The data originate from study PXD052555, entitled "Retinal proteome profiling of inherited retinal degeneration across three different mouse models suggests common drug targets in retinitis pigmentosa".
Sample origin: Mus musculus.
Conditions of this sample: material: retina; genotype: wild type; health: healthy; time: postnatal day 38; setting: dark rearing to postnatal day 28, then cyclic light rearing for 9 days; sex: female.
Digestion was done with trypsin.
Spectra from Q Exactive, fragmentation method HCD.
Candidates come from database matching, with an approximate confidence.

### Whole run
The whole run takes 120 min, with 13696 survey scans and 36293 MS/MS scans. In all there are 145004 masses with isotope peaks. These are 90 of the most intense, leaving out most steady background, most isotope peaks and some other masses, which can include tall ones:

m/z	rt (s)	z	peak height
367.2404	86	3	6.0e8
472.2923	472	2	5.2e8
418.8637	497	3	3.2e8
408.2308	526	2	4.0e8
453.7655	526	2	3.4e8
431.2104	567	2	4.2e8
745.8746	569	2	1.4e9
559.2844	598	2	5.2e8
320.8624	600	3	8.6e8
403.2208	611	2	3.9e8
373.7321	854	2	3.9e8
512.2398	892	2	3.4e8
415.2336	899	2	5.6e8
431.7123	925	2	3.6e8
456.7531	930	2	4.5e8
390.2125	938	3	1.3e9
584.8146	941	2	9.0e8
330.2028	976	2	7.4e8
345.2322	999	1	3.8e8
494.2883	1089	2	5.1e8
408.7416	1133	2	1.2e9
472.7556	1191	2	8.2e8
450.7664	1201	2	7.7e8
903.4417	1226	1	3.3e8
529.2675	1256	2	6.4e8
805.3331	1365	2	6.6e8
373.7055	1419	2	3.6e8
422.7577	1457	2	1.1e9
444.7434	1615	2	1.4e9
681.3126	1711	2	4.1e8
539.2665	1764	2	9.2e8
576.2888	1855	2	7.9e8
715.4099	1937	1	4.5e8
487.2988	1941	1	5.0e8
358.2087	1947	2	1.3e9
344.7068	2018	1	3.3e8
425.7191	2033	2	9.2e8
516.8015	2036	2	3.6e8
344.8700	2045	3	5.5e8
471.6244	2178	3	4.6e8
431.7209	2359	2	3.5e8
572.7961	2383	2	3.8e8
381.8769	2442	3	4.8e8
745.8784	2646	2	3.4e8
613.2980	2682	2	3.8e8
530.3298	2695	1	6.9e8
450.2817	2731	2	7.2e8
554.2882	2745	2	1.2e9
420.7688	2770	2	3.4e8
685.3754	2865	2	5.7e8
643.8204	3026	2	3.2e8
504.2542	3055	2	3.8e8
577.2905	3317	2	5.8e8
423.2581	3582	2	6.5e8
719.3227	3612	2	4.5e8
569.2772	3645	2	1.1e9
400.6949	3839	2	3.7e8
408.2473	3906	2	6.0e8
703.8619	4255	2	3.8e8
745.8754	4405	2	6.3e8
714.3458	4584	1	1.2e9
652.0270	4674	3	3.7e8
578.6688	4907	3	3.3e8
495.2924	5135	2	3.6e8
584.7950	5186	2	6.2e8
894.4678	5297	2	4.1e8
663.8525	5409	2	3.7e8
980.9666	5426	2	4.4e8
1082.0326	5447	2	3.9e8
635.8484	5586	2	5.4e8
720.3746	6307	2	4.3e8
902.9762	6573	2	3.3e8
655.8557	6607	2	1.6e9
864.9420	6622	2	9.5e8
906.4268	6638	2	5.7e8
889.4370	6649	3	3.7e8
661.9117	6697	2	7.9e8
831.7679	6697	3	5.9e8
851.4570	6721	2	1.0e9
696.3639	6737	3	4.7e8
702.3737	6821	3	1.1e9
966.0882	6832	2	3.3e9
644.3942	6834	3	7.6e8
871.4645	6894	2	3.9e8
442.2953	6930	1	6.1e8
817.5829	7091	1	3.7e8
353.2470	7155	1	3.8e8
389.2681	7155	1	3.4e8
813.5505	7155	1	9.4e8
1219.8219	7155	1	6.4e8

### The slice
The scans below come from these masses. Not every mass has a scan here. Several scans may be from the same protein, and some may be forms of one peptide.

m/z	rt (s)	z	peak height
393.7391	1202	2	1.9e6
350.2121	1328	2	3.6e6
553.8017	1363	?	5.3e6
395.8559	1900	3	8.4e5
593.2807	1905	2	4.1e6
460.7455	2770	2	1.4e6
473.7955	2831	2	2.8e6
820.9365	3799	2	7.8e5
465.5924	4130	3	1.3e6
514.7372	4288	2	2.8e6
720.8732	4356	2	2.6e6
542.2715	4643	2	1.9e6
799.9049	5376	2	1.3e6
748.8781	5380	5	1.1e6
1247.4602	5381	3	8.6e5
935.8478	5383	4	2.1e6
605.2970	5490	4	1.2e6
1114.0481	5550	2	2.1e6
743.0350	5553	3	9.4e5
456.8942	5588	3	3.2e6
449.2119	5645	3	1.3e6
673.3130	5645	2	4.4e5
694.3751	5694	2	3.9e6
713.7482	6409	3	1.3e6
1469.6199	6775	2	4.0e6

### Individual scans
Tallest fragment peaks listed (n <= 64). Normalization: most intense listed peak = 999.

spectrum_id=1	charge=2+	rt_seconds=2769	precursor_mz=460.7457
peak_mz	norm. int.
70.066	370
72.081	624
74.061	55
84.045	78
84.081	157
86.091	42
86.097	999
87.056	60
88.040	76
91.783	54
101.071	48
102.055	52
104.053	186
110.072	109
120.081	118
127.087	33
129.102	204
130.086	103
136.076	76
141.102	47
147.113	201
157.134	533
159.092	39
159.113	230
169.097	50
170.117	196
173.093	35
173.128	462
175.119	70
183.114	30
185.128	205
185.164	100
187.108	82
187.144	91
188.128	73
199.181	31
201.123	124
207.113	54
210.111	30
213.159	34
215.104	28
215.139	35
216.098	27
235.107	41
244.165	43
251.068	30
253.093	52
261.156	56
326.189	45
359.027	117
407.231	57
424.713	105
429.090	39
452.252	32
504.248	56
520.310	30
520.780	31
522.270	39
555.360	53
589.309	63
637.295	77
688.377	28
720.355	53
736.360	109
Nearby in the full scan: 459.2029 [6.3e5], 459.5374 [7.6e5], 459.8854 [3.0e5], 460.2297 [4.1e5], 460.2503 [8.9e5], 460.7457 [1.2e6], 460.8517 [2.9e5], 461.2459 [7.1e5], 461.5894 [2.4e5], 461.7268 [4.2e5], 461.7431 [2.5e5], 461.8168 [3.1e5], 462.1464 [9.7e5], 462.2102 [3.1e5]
Interpretation: ALVDNFNK (prob. 98%)
What each peak is: imm(V) = 72.08, imm(K-NH3) = 84.08, imm(L/I) = 86.10, imm(N) = 87.06, imm(D) = 88.04, imm(F) = 120.08, y1-H2O = 129.10, y1-NH3 = 130.09, y1 = 147.11, a2 = 157.13, b2 = 185.13, LV-CO internal = 185.16, VD-CO internal = 187.11, LV internal = 213.16, VD internal = 215.10, y2 = 261.16, y4 = 522.27, y5 = 637.30, y6 = 736.36

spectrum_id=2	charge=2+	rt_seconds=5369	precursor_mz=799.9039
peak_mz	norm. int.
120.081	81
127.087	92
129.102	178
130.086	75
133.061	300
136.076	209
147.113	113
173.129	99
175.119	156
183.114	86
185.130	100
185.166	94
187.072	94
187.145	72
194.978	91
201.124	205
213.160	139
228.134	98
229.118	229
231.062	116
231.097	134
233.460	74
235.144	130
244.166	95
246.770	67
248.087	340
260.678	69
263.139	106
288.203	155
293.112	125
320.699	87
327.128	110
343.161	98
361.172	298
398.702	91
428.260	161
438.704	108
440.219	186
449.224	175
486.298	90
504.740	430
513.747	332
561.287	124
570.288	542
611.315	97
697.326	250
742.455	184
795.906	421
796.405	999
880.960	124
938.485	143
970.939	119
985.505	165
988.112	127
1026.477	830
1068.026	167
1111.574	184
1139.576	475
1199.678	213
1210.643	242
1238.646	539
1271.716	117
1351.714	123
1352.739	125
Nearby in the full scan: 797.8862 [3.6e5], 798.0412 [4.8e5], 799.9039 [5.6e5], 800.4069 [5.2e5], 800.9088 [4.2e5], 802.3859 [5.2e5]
Interpretation: NRAPEEVTELVLDN (prob. 99%)
What each peak is: y1 = 133.06, VT-CO internal = 173.13, VT-H2O internal = 183.11, LV-CO internal = 185.17, VT internal = 201.12, LV internal = 213.16, EV internal = 229.12, y2-NH3 = 231.06, TE internal = 231.10, y2 = 248.09, y3-H2O = 343.16, y3 = 361.17, b7²⁺ = 398.70, b8-H2O²⁺ = 440.22, b8²⁺ = 449.22, b9-H2O²⁺ = 504.74, b9²⁺ = 513.75, b10-H2O²⁺ = 561.29, b10²⁺ = 570.29, b11-NH3²⁺ = 611.32, b6 = 697.33, b7 = 796.41, b9 = 1026.48, a10 = 1111.57, b10 = 1139.58, a11 = 1210.64, b11 = 1238.65, b12 = 1351.71

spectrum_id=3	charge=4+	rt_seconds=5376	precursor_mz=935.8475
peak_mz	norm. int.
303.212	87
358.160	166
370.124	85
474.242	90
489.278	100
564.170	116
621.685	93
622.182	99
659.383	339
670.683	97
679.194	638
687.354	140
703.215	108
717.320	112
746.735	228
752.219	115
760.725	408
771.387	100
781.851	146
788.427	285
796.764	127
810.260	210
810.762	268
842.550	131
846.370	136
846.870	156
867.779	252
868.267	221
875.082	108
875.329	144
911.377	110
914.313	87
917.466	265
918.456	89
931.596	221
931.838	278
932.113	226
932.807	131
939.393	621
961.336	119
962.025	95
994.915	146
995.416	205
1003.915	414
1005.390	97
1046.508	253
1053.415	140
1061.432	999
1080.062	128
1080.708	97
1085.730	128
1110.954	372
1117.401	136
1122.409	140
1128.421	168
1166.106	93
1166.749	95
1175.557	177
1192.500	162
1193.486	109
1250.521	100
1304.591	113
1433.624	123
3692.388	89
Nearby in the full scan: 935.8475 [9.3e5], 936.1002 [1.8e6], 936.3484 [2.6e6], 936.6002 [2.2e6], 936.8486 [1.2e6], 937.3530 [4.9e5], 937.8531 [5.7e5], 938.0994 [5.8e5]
Interpretation: DEIQDEEDDDDYVDEGEEEEEEEEEGLRGEK with a calcium ion in place of two protons (+37.947 Da) (unlocalised) (prob. 90%)
What each peak is: b3 = 358.16, y4 = 489.28, y6 = 659.38, y12²⁺ = 717.32, y7-NH3 = 771.39, y13²⁺ = 781.85, y7 = 788.43, y14²⁺ = 846.37, y14²⁺ isotope = 846.87, y8 = 917.47, p-NH3⁴⁺ = 931.60, y16²⁺ = 939.39, y17-H2O²⁺ = 994.92, y17-NH3²⁺ = 995.42, y17²⁺ = 1003.92, y9 = 1046.51, y18²⁺ = 1061.43, y27³⁺ = 1085.73, y19²⁺ = 1110.95, y28³⁺ = 1128.42, y29³⁺ = 1166.11, y10 = 1175.56, y20²⁺ = 1192.50, y11 = 1304.59, y12 = 1433.62

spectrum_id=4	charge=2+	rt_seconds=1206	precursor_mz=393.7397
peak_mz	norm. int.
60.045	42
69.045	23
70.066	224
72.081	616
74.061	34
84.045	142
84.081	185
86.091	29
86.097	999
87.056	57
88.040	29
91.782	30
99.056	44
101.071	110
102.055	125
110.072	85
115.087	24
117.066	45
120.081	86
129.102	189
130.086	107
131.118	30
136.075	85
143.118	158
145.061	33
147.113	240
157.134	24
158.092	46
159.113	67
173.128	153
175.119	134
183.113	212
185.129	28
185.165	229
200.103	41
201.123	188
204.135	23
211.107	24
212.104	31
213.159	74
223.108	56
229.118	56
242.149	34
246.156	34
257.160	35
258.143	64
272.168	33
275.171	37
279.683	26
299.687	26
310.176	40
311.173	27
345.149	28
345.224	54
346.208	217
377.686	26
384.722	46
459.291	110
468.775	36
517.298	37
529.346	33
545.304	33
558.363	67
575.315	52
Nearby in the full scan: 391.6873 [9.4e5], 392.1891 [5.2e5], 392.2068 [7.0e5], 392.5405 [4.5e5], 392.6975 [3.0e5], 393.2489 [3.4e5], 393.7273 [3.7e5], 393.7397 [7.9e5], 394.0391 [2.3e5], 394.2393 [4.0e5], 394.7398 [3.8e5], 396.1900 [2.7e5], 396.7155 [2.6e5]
Interpretation: EVVIAQK (prob. 98%)
What each peak is: imm(V) = 72.08, imm(E-H2O) = 84.05, imm(K-NH3) = 84.08, imm(L/I) = 86.10, imm(Q) = 101.07, a1 = 102.06, y1-H2O = 129.10, y1-NH3 = 130.09, y1 = 147.11, IA-CO internal = 157.13, IA internal = 185.13, VI-CO internal = 185.17, AQ internal = 200.10, a2 = 201.12, b2-H2O = 211.11, VI internal = 213.16, b2 = 229.12, y2-H2O = 257.16, y2-NH3 = 258.14, y2 = 275.17, y5²⁺ = 279.68, b3-H2O = 310.18, y3 = 346.21, y4 = 459.29, y5 = 558.36

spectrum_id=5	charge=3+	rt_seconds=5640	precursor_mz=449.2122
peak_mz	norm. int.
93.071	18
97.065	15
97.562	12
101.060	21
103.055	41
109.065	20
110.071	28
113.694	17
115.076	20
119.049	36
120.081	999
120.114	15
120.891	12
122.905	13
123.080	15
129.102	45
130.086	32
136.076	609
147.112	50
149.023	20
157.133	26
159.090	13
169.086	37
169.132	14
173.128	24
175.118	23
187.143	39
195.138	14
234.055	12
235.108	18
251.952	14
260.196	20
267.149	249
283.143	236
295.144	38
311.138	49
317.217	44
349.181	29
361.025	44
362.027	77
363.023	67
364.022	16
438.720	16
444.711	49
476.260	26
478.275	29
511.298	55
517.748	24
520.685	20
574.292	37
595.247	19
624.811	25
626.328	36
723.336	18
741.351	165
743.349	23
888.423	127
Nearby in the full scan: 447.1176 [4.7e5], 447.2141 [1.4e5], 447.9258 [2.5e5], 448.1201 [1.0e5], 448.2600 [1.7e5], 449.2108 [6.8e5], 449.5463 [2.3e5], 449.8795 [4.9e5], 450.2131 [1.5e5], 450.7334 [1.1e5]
Interpretation: YFFFDDGHGLK (prob. 99%)
What each peak is: imm(H) = 110.07, imm(F) = 120.08, y1-H2O = 129.10, y1-NH3 = 130.09, imm(Y) = 136.08, y1 = 147.11, y2 = 260.20, FF-CO internal = 267.15, a2 = 283.14, FF internal = 295.14, b2 = 311.14, y3 = 317.22, y8²⁺ = 444.71, y5 = 511.30, y6 = 626.33, y7-H2O = 723.34, y7 = 741.35, y8 = 888.42

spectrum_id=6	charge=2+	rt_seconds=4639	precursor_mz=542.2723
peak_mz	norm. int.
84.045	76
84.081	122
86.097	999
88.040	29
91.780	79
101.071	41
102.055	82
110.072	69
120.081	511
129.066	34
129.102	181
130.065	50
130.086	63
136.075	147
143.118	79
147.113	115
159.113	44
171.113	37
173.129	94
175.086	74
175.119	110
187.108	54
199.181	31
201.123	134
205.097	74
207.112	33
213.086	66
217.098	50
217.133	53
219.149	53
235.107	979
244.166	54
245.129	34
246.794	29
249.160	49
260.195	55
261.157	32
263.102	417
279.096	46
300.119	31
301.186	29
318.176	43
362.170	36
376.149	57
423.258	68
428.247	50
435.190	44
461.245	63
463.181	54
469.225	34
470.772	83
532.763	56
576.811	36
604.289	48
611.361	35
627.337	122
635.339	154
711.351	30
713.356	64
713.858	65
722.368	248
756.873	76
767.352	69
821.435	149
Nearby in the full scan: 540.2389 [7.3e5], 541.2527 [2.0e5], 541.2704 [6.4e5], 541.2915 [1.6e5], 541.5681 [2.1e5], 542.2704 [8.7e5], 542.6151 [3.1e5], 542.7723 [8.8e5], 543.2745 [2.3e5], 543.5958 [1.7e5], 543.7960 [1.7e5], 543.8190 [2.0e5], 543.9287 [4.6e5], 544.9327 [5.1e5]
Interpretation: DFVSPDYLK (prob. 99%)
What each peak is: imm(K-NH3) = 84.08, imm(L/I) = 86.10, a1 = 88.04, imm(F) = 120.08, y1-H2O = 129.10, y1-NH3 = 130.09, imm(Y) = 136.08, y1 = 147.11, VS-CO internal = 159.11, VS internal = 187.11, PD internal = 213.09, a2 = 235.11, y2 = 260.20, b2 = 263.10, DY internal = 279.10, SPD internal = 300.12, y5²⁺ = 318.18, b3 = 362.17, PDY internal = 376.15, y3 = 423.26, SPDY internal = 463.18, y5 = 635.34, y6 = 722.37, y7 = 821.44

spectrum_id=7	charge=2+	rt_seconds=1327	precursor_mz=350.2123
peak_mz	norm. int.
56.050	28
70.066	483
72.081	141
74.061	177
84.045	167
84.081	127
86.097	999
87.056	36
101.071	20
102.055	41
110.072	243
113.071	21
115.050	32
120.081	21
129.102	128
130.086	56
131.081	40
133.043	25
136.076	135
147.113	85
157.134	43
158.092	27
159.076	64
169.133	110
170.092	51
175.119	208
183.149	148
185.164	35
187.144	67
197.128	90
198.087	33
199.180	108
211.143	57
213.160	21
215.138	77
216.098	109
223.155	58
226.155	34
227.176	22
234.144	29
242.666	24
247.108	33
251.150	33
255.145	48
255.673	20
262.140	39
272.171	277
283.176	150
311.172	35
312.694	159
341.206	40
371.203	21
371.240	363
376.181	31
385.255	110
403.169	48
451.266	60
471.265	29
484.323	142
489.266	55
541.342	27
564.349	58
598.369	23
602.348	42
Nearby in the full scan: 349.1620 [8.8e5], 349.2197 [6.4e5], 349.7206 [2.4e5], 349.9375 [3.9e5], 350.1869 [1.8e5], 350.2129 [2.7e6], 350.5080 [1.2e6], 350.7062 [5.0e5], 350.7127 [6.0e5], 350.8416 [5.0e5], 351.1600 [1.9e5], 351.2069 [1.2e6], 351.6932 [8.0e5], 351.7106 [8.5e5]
Interpretation: TGGVPIR (prob. 75%); GGTIVPR (prob. 10%); TGGVIPR (prob. 5%)
What each peak is for the leading candidate: imm(P) = 70.07, imm(V) = 72.08, a1 = 74.06, imm(L/I) = 86.10, GG-CO internal = 87.06, GG internal = 115.05, a2 = 131.08, y1-NH3 = 158.09, b2 = 159.08, VP-CO internal = 169.13, y1 = 175.12, PI-CO internal = 183.15, VP internal = 197.13, b3-H2O = 198.09, PI internal = 211.14, b3 = 216.10, y4²⁺ = 242.67, GGVP internal = 311.17, p-H2O²⁺ = 341.21, y3 = 385.26, y4 = 484.32, y5 = 541.34, y6 = 598.37

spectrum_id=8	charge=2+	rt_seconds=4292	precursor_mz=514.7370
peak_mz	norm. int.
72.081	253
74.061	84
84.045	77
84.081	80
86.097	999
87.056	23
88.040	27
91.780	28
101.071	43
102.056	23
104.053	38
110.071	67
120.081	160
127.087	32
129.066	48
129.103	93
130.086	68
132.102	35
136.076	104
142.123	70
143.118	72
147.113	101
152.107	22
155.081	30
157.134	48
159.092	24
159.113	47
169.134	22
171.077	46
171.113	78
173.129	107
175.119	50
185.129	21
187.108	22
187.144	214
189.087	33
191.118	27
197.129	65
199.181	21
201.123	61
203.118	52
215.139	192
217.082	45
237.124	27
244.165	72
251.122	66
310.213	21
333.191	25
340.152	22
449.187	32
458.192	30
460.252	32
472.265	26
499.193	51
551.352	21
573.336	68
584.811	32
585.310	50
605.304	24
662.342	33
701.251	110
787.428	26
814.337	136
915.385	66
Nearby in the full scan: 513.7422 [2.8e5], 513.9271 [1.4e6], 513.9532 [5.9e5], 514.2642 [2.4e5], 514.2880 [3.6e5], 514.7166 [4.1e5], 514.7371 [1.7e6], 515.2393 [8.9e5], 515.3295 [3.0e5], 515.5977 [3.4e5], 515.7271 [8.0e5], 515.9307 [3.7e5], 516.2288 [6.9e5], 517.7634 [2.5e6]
Interpretation: unassigned

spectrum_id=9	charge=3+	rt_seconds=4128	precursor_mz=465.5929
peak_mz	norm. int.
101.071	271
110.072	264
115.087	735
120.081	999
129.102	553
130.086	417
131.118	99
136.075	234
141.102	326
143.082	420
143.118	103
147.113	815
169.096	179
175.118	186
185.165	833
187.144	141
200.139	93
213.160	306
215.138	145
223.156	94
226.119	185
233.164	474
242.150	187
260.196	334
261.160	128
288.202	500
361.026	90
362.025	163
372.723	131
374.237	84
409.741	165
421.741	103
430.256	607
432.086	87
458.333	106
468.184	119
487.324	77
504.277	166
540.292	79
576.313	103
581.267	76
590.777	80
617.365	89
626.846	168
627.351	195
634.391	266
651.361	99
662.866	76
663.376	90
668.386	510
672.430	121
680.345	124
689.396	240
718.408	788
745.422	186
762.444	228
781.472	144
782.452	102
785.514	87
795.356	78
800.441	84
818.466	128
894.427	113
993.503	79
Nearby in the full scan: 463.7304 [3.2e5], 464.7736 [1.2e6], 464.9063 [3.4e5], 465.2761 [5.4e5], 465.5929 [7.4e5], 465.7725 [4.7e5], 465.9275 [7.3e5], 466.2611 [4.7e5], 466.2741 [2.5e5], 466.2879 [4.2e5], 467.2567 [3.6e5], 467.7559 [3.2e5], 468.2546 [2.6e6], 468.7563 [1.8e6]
Interpretation: AASDQHIVDVVLK (prob. 99%)
What each peak is: imm(Q) = 101.07, imm(H) = 110.07, a2 = 115.09, y1-H2O = 129.10, y1-NH3 = 130.09, b2 = 143.08, y1 = 147.11, y2 = 260.20, y4 = 458.33, SDQH internal = 468.18, y11²⁺ = 626.85, y11²⁺ isotope = 627.35, y6 = 672.43, y7 = 785.51

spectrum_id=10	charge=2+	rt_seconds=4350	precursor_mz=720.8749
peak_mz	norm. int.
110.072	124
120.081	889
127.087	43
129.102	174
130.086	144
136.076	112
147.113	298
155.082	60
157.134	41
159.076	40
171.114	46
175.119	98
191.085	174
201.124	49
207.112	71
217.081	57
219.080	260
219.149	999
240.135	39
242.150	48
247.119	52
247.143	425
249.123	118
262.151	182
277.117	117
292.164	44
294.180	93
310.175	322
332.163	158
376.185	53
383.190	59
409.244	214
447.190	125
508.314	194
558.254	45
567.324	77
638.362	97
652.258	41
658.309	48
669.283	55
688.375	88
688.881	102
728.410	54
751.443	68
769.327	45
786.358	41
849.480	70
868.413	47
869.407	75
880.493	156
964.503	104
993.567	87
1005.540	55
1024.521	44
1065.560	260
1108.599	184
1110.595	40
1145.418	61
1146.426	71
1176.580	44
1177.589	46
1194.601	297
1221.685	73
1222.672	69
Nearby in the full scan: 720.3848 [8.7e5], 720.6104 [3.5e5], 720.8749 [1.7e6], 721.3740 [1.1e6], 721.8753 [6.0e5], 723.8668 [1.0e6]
Interpretation: VFETDNNIVVYK (prob. 99%)
What each peak is: imm(F) = 120.08, y1-H2O = 129.10, y1-NH3 = 130.09, imm(Y) = 136.08, y1 = 147.11, TD internal = 217.08, a2 = 219.15, b2 = 247.14, FE-CO internal = 249.12, FE internal = 277.12, y2-H2O = 292.16, y2 = 310.18, b3 = 376.19, y3 = 409.24, y4 = 508.31, y7 = 849.48, y8 = 964.50, y9 = 1065.56, y10-H2O = 1176.58, y10-H2O isotope = 1177.59, y10 = 1194.60

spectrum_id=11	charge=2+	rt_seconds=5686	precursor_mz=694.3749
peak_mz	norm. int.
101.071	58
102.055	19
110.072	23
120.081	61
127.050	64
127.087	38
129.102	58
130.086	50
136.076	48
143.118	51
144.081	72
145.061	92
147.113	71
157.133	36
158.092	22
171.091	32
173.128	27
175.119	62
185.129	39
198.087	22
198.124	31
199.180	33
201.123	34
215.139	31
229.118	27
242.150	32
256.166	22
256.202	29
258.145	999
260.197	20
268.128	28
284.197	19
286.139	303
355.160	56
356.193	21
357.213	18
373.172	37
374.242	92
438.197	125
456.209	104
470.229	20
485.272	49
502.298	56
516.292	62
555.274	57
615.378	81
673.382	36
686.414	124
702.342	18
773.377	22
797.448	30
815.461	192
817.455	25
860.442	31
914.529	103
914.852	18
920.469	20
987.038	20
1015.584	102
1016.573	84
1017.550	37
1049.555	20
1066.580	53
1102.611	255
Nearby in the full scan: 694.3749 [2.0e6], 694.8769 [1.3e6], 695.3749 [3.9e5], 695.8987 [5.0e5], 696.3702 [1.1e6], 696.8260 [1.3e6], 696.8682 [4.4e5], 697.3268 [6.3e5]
Interpretation: (+57.02)-DLSTVEALQNLK (prob. 60%); D(+57.02)LSTVEALQNLK (prob. 10%)
The site of the modification is ambiguous.
What each peak is for the leading candidate: imm(Q) = 101.07, imm(E) = 102.06, y1-H2O = 129.10, y1-NH3 = 130.09, a1 = 145.06, y1 = 147.11, AL-CO internal = 157.13, LS-CO internal = 173.13, AL internal = 185.13, LS internal = 201.12, VE internal = 229.12, LQ internal = 242.15, a2 = 258.15, y2 = 260.20, b2-H2O = 268.13, b2 = 286.14, b3-H2O = 355.16, LQN internal = 356.19, y3-NH3 = 357.21, b3 = 373.17, y3 = 374.24, b4-H2O = 456.21, y4-NH3 = 485.27, y4 = 502.30, b5-H2O = 555.27, y5 = 615.38, y6 = 686.41, b7 = 773.38, y7-H2O = 797.45, y7 = 815.46, y8 = 914.53, y9 = 1015.58, y10 = 1102.61

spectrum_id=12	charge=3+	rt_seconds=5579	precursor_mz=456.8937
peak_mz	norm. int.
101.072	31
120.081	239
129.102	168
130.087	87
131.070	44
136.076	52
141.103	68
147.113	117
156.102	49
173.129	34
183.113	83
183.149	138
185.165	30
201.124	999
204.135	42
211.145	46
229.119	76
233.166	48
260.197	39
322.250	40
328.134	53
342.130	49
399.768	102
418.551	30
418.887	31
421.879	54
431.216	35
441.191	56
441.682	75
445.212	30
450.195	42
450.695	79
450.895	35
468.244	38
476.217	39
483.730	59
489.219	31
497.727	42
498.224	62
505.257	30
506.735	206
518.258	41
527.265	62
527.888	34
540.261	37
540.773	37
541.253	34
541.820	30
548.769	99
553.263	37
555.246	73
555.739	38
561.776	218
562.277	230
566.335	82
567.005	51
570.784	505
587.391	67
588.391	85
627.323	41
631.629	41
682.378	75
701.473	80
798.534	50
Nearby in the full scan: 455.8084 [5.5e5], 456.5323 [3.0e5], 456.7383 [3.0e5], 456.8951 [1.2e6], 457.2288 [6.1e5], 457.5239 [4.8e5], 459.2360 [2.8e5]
Interpretation: none found

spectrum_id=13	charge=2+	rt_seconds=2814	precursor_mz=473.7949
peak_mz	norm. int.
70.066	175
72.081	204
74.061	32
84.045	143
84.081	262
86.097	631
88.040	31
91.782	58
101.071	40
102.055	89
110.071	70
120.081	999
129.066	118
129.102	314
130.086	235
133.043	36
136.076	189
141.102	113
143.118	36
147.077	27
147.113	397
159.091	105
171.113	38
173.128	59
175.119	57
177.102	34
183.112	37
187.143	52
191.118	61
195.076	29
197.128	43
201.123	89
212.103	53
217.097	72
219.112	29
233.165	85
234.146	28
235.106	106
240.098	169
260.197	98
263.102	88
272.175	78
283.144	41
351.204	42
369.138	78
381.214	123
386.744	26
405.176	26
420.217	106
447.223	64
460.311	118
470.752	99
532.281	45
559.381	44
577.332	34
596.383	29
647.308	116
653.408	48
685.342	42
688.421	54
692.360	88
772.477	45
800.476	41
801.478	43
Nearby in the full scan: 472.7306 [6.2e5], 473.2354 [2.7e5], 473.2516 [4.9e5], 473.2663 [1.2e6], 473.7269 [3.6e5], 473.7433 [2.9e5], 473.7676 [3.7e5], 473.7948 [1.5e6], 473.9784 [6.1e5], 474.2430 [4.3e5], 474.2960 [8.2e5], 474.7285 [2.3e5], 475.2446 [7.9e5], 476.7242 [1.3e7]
Interpretation: no peptide assigned

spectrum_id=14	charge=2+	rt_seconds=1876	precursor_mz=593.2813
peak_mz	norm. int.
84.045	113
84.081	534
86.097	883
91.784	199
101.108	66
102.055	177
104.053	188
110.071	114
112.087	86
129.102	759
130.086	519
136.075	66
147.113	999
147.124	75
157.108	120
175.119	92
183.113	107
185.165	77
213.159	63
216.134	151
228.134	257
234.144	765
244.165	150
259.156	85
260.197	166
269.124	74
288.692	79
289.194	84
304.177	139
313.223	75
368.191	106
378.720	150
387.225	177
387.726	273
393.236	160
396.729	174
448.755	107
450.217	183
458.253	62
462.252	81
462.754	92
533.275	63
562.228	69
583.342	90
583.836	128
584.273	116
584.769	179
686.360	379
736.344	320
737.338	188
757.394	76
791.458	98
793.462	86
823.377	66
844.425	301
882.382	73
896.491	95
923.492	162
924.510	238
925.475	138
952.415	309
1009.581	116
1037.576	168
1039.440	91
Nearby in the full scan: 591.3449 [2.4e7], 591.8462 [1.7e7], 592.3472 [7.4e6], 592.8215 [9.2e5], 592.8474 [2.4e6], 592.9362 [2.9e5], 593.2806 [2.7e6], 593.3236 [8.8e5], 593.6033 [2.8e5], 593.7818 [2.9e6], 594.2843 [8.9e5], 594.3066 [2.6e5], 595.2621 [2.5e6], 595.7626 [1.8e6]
Interpretation: RFPGYDSESK (prob. 99%)
What each peak is: imm(E-H2O) = 84.05, imm(K-NH3) = 84.08, imm(K) = 101.11, imm(E) = 102.06, imm(R-NH3) = 112.09, y1-H2O = 129.10, y1-NH3 = 130.09, imm(Y) = 136.08, y1 = 147.11, y2-H2O = 216.13, y2 = 234.14, b2 = 304.18, y4 = 450.22, b4 = 458.25, p-H2O²⁺ = 584.27, p-NH3²⁺ = 584.77, b6 = 736.34, b7 = 823.38, y8 = 882.38, b8 = 952.42, b9 = 1039.44
Likely interfering peptide: AGVISAPQSQAR (2+, m/z 592.82): y1 = 175.12, b3 = 228.13, y6 = 686.36, y7 = 757.39, y8 = 844.43

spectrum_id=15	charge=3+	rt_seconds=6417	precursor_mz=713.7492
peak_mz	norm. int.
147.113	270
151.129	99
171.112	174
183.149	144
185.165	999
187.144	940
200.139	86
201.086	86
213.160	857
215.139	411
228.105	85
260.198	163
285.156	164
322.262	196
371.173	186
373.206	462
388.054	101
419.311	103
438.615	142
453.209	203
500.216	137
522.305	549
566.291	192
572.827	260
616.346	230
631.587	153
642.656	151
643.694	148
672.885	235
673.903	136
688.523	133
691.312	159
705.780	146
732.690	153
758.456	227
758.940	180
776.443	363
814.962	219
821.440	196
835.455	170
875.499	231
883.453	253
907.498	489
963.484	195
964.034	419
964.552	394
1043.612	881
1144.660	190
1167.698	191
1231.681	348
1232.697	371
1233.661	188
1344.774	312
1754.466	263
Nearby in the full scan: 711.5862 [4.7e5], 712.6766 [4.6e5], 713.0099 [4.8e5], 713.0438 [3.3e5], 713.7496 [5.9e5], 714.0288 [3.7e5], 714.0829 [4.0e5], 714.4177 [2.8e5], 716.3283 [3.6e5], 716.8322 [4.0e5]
Interpretation: LVIGQNGILSTPAVSC(+57.02)IIRK (prob. 99%)
What each peak is: y1 = 147.11, IG internal = 171.11, a2 = 185.17, y3-NH3²⁺ = 200.14, b2 = 213.16, NGI internal = 285.16, y9²⁺ = 522.31, y10²⁺ = 572.83, y11²⁺ = 616.35, y12²⁺ = 672.89, y6 = 776.44, y15²⁺ = 814.96, y17²⁺ = 907.50, y18²⁺ = 964.03, y9 = 1043.61, y10 = 1144.66, y11 = 1231.68, y12 = 1344.77

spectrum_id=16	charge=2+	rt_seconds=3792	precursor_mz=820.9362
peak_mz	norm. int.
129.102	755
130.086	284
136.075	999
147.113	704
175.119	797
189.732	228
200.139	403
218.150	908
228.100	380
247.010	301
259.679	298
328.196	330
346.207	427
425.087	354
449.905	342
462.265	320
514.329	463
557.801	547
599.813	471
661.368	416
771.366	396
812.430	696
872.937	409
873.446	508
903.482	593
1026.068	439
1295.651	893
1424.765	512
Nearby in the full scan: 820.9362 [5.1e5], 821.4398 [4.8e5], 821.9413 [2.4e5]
Interpretation: LYRVELEQTYQAK (prob. 90%)
What each peak is: y1-H2O = 129.10, y1-NH3 = 130.09, imm(Y) = 136.08, y1 = 147.11, y2-H2O = 200.14, y2 = 218.15, y3-H2O = 328.20, y3 = 346.21, b9-H2O²⁺ = 557.80, b5 = 661.37, p-NH3²⁺ = 812.43, b7 = 903.48, b10 = 1295.65

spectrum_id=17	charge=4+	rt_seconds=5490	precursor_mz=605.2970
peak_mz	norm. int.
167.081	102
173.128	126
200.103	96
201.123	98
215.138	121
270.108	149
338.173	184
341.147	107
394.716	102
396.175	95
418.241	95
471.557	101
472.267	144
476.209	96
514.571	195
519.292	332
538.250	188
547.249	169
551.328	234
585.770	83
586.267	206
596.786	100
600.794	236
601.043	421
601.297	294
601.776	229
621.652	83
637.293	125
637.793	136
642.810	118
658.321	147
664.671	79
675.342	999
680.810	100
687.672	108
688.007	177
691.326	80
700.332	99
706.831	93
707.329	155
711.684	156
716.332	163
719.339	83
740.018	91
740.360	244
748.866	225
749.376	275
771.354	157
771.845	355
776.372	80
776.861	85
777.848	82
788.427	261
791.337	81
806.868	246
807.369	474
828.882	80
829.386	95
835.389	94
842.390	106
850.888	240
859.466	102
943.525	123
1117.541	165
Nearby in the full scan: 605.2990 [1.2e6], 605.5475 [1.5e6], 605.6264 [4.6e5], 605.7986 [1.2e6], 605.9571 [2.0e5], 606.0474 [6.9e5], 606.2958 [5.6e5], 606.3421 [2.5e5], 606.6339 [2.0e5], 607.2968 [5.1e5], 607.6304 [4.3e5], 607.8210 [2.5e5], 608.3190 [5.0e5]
Interpretation: QASAAENHIHELEEALAGERDK (prob. 90%)
What each peak is: b2 = 200.10, b3-NH3 = 270.11, y6²⁺ = 338.17, b4-NH3 = 341.15, y7²⁺ = 394.72, b8-H2O²⁺ = 396.18, y3 = 418.24, b11-H2O²⁺ = 585.77, b11-NH3²⁺ = 586.27, p-H2O⁴⁺ = 600.79, p-NH3⁴⁺ = 601.04, p-NH3⁴⁺ isotope = 601.30, b12-NH3²⁺ = 642.81, y6-NH3 = 658.32, y6 = 675.34, y18³⁺ = 687.67, y18³⁺ isotope = 688.01, b13-H2O²⁺ = 706.83, b13-NH3²⁺ = 707.33, y20³⁺ = 740.36, y13²⁺ = 748.87, b14-H2O²⁺ = 771.35, b14-NH3²⁺ = 771.85, y7 = 788.43, b8-H2O = 791.34, b15-H2O²⁺ = 806.87, b15-NH3²⁺ = 807.37, y8 = 859.47, y10 = 1117.54

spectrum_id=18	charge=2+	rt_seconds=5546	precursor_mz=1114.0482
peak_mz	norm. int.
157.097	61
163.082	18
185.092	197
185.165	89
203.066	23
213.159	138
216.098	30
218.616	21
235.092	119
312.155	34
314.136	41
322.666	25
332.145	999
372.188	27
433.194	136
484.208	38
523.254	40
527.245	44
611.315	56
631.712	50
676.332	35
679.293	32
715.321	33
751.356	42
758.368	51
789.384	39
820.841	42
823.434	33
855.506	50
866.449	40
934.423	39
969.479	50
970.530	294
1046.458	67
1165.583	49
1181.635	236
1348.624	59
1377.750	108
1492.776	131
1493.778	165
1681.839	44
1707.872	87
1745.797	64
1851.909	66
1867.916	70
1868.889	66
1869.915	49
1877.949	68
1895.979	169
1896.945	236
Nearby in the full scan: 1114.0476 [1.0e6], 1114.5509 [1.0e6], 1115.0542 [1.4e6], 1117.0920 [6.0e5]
Interpretation: LVFPERIDPNPVDSQSTPSE (prob. 99%)
What each peak is: PS-CO internal = 157.10, PS internal = 185.09, a2 = 185.17, DS internal = 203.07, b2 = 213.16, SQ internal = 216.10, y2 = 235.09, PVD internal = 312.16, y3-H2O = 314.14, y3 = 332.15, y4 = 433.19, PVDSQ internal = 527.25, PERID internal = 611.32, b7 = 855.51, y17²⁺ = 934.42, b8 = 970.53, y10 = 1046.46, b10 = 1181.64, b12 = 1377.75, b13 = 1492.78, b13 isotope = 1493.78, b15 = 1707.87, b17-H2O = 1877.95, b17 = 1895.98

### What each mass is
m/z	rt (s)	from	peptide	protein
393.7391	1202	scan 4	EVVIAQK	Sec31a
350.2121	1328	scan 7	TGGVPIR (uncertain)	Rgs6, if the peptide is right
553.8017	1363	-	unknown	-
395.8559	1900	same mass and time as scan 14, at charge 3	RFPGYDSESK	Rpl5
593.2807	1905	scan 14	RFPGYDSESK	Rpl5
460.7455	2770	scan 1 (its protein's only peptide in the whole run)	ALVDNFNK	Creld1 (rests on one peptide)
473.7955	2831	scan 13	unknown	-
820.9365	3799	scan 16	LYRVELEQTYQAK	Lmnb2
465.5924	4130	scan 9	AASDQHIVDVVLK	Col9a2
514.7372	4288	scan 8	unknown	-
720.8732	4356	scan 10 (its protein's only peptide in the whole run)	VFETDNNIVVYK	Pts (rests on one peptide)
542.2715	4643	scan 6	DFVSPDYLK	Gde1
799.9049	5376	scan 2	NRAPEEVTELVLDN	Anp32e
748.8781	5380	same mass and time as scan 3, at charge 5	DEIQDEEDDDDYVDEGEEEEEEEEEGLRGEK with a calcium ion in place of two protons (+37.947 Da); the site is not settled	Anp32e
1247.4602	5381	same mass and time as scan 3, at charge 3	DEIQDEEDDDDYVDEGEEEEEEEEEGLRGEK + a calcium ion in place of two protons (+37.947 Da) (site open)	Anp32e
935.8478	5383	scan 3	DEIQDEEDDDDYVDEGEEEEEEEEEGLRGEK with a calcium ion in place of two protons (+37.947 Da) (unlocalised)	Anp32e
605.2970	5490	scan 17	QASAAENHIHELEEALAGERDK	Lmnb2
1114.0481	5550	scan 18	LVFPERIDPNPVDSQSTPSE	Tiprl
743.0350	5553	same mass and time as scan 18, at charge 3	LVFPERIDPNPVDSQSTPSE	Tiprl
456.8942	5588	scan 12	unknown	-
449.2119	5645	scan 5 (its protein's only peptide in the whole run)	YFFFDDGHGLK	Arxes1 (rests on one peptide)
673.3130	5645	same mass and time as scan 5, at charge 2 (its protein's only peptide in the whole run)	YFFFDDGHGLK	Arxes1 (rests on one peptide)
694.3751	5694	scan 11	(+57.02)-DLSTVEALQNLK (uncertain)	Anp32e, if the peptide is right
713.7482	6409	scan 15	LVIGQNGILSTPAVSC(+57.02)IIRK	Pgm1
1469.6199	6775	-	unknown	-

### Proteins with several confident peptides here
- Scans 2 and 3: 2 peptides of Acidic leucine-rich nuclear phosphoprotein 32 family member E (Anp32e, P97822). These scans cover residues 13-26 and 216-246 of its 260 residues. Scan 11 may belong here too.
- Scans 16 and 17: 2 peptides of Lamin-B2 (Lmnb2, P21619). These scans cover residues 251-263 and 305-326 of its 596 residues.